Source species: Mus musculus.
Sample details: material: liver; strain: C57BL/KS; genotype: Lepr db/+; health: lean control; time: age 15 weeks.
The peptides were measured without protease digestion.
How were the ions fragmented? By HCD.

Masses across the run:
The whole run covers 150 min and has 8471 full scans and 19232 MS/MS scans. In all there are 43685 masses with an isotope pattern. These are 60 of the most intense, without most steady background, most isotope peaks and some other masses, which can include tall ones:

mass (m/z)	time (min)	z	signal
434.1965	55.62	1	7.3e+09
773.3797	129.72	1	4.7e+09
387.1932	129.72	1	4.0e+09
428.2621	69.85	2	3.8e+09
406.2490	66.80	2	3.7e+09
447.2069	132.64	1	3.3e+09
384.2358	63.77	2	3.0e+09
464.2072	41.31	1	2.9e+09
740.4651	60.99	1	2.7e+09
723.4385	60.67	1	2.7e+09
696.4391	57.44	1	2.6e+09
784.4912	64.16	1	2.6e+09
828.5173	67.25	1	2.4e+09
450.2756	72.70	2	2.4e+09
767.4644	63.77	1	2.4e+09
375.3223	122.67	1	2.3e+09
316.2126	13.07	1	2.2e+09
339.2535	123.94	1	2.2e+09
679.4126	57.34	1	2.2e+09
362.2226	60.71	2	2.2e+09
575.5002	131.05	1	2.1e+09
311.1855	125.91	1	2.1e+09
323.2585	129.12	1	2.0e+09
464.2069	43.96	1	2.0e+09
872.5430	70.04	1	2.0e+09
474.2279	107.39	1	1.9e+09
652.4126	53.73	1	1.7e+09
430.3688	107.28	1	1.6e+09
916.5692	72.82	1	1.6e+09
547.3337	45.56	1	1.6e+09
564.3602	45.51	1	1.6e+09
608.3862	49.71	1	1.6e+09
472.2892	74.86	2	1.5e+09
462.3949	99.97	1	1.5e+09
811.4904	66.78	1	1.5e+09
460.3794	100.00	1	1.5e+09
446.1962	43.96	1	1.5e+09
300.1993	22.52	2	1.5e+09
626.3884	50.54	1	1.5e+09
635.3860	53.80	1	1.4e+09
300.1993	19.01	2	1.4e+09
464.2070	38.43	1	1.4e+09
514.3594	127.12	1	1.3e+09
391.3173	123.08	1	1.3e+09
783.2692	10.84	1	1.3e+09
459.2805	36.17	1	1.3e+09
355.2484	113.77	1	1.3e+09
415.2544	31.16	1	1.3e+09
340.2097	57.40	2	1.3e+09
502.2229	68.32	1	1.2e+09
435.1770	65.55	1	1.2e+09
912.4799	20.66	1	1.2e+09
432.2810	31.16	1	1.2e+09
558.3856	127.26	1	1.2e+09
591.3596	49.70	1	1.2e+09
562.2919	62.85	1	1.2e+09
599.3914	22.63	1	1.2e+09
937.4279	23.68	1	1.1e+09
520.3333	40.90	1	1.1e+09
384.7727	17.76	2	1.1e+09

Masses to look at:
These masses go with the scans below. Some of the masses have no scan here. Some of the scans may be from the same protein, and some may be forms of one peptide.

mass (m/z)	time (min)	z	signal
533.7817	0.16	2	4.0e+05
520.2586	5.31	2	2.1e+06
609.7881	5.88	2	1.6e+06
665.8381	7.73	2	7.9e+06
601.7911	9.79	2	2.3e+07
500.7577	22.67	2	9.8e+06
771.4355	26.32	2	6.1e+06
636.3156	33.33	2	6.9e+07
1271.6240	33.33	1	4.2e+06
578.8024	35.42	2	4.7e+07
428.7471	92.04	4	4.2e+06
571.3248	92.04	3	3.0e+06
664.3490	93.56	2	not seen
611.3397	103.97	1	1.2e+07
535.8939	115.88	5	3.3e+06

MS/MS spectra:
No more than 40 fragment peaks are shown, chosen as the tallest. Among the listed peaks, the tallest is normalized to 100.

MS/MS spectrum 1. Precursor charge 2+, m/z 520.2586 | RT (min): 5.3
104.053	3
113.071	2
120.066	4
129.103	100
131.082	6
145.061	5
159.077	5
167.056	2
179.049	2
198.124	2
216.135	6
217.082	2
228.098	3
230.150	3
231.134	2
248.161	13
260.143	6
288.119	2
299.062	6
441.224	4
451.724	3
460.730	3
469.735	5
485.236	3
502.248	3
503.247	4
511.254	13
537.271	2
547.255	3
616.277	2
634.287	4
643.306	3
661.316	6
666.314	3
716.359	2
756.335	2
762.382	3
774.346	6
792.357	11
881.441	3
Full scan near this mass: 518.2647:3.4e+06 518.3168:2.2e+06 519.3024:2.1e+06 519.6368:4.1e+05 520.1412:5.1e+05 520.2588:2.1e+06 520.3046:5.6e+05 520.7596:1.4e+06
Assignments: y1 at 120.066, y2 at 248.161, y5 at 537.271, y6 at 666.314, y8 at 881.441, y8^2+ at 441.224, b2 at 159.077, b5 at 503.247, b7 at 661.316, b8 at 792.357, b9^2+ at 460.730, y2-H2O at 230.150, y2-NH3 at 231.134, b3-H2O at 228.098, b5-H2O at 485.236, b7-H2O at 643.306, b8-H2O at 774.346, b9-H2O^2+ at 451.724, a2 at 131.082, prec-H2O^2+ at 511.254, internal ESA at 288.119, imm. M at 104.053
Rank 1: GTSKESAMKT 0.99

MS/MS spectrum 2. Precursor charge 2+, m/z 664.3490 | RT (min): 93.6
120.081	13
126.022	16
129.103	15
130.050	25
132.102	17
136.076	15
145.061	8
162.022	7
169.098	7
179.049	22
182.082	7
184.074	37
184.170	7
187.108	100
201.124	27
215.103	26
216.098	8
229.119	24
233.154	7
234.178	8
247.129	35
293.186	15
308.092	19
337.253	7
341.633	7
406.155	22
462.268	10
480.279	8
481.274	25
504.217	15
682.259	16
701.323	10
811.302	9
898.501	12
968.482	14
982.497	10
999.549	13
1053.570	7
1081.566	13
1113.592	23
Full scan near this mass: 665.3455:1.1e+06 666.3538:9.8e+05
Assignments: y1 at 132.102, y2 at 247.129, y8 at 898.501, y9 at 999.549, y10 at 1113.592, b2 at 215.103, b6 at 701.323, b9 at 968.482, b10 at 1081.566, y2-H2O at 229.119, a2 at 187.108, a10 at 1053.570, internal NT at 216.098
Rank 1: DVNTDRPGLLDL 0.99

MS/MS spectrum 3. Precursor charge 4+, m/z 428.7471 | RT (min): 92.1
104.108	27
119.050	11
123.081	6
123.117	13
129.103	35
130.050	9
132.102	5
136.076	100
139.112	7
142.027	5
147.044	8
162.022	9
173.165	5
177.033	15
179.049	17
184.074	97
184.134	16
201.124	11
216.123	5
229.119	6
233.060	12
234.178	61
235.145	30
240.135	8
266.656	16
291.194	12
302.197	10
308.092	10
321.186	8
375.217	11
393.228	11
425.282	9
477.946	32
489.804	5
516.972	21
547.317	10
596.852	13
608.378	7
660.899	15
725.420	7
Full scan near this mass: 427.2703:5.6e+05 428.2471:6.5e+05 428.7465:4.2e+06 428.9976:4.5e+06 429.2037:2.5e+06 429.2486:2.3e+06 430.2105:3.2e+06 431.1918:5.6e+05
Assignments: y1 at 132.102, y5 at 608.378, y7^2+ at 425.282, y8^2+ at 489.804, y9^2+ at 547.317, y10^2+ at 596.852, y11^2+ at 660.899, y12^2+ at 725.420, y13^3+ at 516.972, a2 at 235.145, imm. Y at 136.076
Rank 1: YVEKVDELKKKYGI 0.99

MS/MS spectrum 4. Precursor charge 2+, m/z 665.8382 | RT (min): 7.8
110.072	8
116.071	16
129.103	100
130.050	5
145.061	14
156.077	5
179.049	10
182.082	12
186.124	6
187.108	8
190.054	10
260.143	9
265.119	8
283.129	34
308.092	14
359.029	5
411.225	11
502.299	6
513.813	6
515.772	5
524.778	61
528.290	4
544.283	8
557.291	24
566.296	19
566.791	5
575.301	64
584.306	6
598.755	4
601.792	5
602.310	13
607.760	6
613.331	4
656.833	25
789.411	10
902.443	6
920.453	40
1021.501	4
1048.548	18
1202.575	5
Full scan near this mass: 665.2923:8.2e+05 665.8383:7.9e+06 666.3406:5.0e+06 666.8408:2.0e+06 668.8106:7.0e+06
Assignments: y1 at 182.082, y2 at 283.129, y3 at 411.225, y11 at 1202.575, y11^2+ at 601.792, b2 at 186.124, b5 at 502.299, b8 at 789.411, b9 at 920.453, b10 at 1048.548, b10^2+ at 524.778, b11^2+ at 575.301, y2-H2O at 265.119, b6-H2O at 613.331, b9-H2O at 902.443, b10-H2O^2+ at 515.772, b11-H2O^2+ at 566.296, b11-NH3^2+ at 566.791, prec-H2O^2+ at 656.833, internal MK at 260.143
Rank 1: KGTSKESAMKTY 0.99

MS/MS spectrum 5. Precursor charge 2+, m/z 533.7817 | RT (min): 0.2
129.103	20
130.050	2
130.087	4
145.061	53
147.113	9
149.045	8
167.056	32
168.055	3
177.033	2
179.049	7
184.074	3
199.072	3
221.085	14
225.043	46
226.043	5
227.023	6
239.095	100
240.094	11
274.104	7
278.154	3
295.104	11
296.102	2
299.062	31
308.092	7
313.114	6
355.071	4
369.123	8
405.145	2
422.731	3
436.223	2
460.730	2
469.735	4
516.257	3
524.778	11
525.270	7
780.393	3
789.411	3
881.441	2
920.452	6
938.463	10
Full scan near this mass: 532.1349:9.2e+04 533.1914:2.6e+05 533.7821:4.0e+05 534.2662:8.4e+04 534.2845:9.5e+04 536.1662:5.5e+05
Compared with scan 4, the neutral mass is about 264.11 Da lighter. Shared peaks include scan 4's b8 and b9. Moved by the same mass, divided by the ion's charge: that scan's y3 to 147.113 (y1 here), y11 to 938.463 (y9 here), y11^2+ to 469.735 (y9^2+ here).
Assignments: y1 at 147.113, y2 at 278.154, y4 at 436.223, y7 at 780.393, y8 at 881.441, y9 at 938.463, y9^2+ at 469.735, b8 at 789.411, b9 at 920.452, b9^2+ at 460.730, y1-H2O at 129.103, y1-NH3 at 130.087, prec-H2O^2+ at 524.778, prec-NH3^2+ at 525.270
Rank 1: KGTSKESAMK 0.90

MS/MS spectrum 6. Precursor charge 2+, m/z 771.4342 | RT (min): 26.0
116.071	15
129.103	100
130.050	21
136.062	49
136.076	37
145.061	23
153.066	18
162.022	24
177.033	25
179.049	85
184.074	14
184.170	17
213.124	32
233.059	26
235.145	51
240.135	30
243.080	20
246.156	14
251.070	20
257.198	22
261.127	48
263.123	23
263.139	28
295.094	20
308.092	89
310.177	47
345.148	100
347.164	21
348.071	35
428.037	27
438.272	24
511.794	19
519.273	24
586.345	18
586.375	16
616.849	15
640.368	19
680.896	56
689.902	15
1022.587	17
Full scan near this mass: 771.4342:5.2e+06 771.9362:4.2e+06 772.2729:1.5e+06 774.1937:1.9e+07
Compared with scan 3, this peptide measures about 170.11 Da lighter. Shifted by that mass, divided by the ion's charge: scan 3's y5 to 438.272 (y3 here), y10^2+ to 511.794 (y8^2+ here), y12^2+ to 640.368 (y10^2+ here).
Assignments: y2 at 310.177, y3 at 438.272, y8 at 1022.587, y8^2+ at 511.794, y10^2+ at 640.368, y11^2+ at 689.902, b2 at 263.139, b10^2+ at 616.849, b11^2+ at 680.896, a2 at 235.145, imm. Y at 136.076
Rank 1: YVEKVDELKKKY 0.99

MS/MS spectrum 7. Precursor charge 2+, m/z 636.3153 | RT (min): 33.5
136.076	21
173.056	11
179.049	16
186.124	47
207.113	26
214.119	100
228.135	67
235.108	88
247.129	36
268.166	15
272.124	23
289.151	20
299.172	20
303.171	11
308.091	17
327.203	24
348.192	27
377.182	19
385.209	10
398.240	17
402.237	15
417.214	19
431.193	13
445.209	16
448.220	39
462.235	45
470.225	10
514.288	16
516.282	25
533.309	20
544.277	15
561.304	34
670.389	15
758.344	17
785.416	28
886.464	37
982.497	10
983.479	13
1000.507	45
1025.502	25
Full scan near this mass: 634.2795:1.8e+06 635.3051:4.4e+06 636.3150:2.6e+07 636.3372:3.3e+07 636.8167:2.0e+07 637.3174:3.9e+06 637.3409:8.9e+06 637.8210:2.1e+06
Assignments: y2 at 247.129, y5 at 514.288, y6 at 670.389, y7 at 785.416, y8 at 886.464, y9 at 1000.507, b2 at 173.056, b3 at 272.124, b7 at 758.344, b10 at 1025.502, y9-H2O at 982.497, y9-NH3 at 983.479, internal PGL at 268.166
Rank 1: GDVNTDRPGLLD 0.99

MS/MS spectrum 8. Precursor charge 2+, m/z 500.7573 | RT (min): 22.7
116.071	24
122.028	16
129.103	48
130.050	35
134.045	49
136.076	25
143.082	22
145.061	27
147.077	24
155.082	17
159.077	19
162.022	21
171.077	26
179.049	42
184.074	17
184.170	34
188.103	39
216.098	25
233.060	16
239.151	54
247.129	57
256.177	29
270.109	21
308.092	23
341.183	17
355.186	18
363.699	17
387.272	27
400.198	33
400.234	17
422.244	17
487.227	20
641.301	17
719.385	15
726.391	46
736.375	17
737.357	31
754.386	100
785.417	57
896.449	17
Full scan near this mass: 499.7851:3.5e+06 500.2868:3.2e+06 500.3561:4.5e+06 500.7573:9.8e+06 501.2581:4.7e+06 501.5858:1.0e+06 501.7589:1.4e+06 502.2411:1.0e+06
Compared with scan 7, the neutral mass is about 271.12 Da lighter. Shared peaks include scan 7's y2 and y7. Moved by the same mass: scan 7's b7 to 487.227 (b4 here), b10 to 754.386 (b7 here).
Assignments: y1 at 134.045, y2 at 247.129, y7 at 785.417, b2 at 216.098, b4 at 487.227, b6 at 641.301, b7 at 754.386, b7-H2O at 736.375, b7-NH3 at 737.357, a2 at 188.103, a7 at 726.391
Rank 1: NTDRPGLLD 0.99

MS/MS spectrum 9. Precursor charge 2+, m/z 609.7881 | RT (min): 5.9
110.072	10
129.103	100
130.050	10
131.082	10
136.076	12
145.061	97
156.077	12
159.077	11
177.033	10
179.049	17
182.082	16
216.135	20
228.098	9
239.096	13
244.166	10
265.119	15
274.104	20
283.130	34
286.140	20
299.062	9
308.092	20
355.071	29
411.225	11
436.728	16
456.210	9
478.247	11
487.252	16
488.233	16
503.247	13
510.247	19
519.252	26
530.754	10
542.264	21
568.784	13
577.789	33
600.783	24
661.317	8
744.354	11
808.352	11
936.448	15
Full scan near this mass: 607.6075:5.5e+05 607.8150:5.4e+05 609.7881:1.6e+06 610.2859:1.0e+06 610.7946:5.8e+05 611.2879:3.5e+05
Compared with scan 4, the neutral mass is about 112.10 Da lighter. Recurring here: scan 4's y1, y2 and y3. Shifted by that mass, divided by the ion's charge: scan 4's b9 to 808.352 (b8 here), b10 to 936.448 (b9 here), b11^2+ to 519.252 (b10^2+ here).
Assignments: y1 at 182.082, y2 at 283.130, y3 at 411.225, y9^2+ at 530.754, b2 at 159.077, b5 at 503.247, b7 at 661.317, b8 at 808.352, b9 at 936.448, b10^2+ at 519.252, y2-H2O at 265.119, b3-H2O at 228.098, b8-CH4SO at 744.354, b10-H2O^2+ at 510.247, a2 at 131.082, prec-CH4SO^2+ at 577.789, prec-H2O^2+ at 600.783, imm. Y at 136.076
Rank 1: GTSKESAM[Oxidation]KTY 0.99

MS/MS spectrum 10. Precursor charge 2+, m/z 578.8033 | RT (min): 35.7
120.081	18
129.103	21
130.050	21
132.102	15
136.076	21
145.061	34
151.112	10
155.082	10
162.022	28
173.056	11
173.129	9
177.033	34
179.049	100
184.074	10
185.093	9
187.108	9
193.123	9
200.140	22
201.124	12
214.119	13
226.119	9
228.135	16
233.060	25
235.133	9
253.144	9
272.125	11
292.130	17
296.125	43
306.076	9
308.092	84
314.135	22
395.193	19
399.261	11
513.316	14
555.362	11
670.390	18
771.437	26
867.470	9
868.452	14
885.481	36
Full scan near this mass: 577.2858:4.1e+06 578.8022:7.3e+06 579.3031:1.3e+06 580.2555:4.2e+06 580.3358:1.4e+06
Relative to scan 7, this peptide measures about 115.02 Da lighter. The peaks in common include scan 7's b2 and b3. Moved by the same mass: that scan's y2 to 132.102 (y1 here), y5 to 399.261 (y4 here), y6 to 555.362 (y5 here), y7 to 670.390 (y6 here), y8 to 771.437 (y7 here).
Assignments: y1 at 132.102, y4 at 399.261, y5 at 555.362, y6 at 670.390, y7 at 771.437, y8 at 885.481, b2 at 173.056, b3 at 272.125, y8-H2O at 867.470, y8-NH3 at 868.452, a2 at 145.061
Rank 1: GDVNTDRPGLL 0.99

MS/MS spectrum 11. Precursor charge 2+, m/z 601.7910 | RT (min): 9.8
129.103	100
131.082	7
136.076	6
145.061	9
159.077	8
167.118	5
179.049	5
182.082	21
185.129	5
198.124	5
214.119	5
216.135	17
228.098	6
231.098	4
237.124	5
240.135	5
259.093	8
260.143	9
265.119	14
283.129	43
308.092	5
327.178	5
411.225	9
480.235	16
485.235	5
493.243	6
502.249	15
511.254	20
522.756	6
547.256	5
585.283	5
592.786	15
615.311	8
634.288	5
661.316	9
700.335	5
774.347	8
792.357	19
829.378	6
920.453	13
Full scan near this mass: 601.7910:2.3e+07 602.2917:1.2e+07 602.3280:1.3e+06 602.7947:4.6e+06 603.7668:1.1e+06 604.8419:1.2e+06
Compared with scan 9, the neutral mass is about 15.99 Da lighter. The peaks in common include that scan's b2, b7, y1, y2 and y3. Moved by the same mass, divided by the ion's charge: that scan's b8 to 792.357, b9 to 920.453, b10^2+ to 511.254, y9^2+ to 522.756.
Assignments: y1 at 182.082, y2 at 283.129, y3 at 411.225, y6 at 700.335, y7 at 829.378, y9^2+ at 522.756, b2 at 159.077, b7 at 661.316, b8 at 792.357, b9 at 920.453, b10^2+ at 511.254, y2-H2O at 265.119, b3-H2O at 228.098, b5-H2O at 485.235, b8-H2O at 774.347, b10-H2O^2+ at 502.249, a2 at 131.082, prec-H2O^2+ at 592.786, internal SK-H2O at 198.124, internal SK at 216.135, internal MK at 260.143, imm. Y at 136.076
Rank 1: GTSKESAMKTY 0.99

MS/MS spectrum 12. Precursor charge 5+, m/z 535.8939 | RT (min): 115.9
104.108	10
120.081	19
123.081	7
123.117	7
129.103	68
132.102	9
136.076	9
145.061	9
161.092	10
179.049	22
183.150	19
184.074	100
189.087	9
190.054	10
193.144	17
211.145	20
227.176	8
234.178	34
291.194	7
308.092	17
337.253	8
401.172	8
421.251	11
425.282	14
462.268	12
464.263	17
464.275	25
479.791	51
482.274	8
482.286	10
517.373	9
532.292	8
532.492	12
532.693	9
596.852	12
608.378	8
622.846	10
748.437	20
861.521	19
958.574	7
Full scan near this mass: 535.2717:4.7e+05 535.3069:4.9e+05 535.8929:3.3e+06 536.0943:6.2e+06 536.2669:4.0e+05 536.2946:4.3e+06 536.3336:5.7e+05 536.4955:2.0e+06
Against scan 3, this peptide measures about 963.47 Da heavier. Recurring here: scan 3's y1, y5, y7^2+ and y10^2+.
Assignments: y1 at 132.102, y5 at 608.378, y7^2+ at 425.282, y10^2+ at 596.852, b2 at 189.087, a2 at 161.092, prec-H2O^5+ at 532.292, prec-NH3^5+ at 532.492, imm. Y at 136.076, prec-NH3^5+ M+1 at 532.693
Rank 1: TSKESAMKTYVEKVDELKKKYGI 0.60

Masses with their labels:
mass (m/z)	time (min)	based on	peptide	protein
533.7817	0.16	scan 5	KGTSKESAMK	Dbi
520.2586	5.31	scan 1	GTSKESAMKT	Dbi
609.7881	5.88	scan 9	GTSKESAM[Oxidation]KTY	Dbi
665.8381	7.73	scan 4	KGTSKESAMKTY	Dbi
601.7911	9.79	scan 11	GTSKESAMKTY	Dbi
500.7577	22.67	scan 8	NTDRPGLLD	Dbi
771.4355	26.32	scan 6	YVEKVDELKKKY	Dbi
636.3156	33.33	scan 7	GDVNTDRPGLLD	Dbi
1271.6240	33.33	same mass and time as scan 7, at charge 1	GDVNTDRPGLLD	Dbi
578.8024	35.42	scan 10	GDVNTDRPGLL	Dbi
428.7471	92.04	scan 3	YVEKVDELKKKYGI	Dbi
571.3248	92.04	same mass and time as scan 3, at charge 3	YVEKVDELKKKYGI	Dbi
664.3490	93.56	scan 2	DVNTDRPGLLDL	Dbi
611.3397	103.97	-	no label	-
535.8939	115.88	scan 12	TSKESAMKTYVEKVDELKKKYGI (uncertain)	Dbi, if the peptide is right

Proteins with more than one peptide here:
- Scans 1, 2, 3, 4, 5, 6, 7, 8, 9, 10 and 11: 10 peptides of Acyl-CoA-binding protein (Dbi, P31786). These scans cover residues 38-50 and 63-87 of its 87 residues. Scan 12 may belong here too.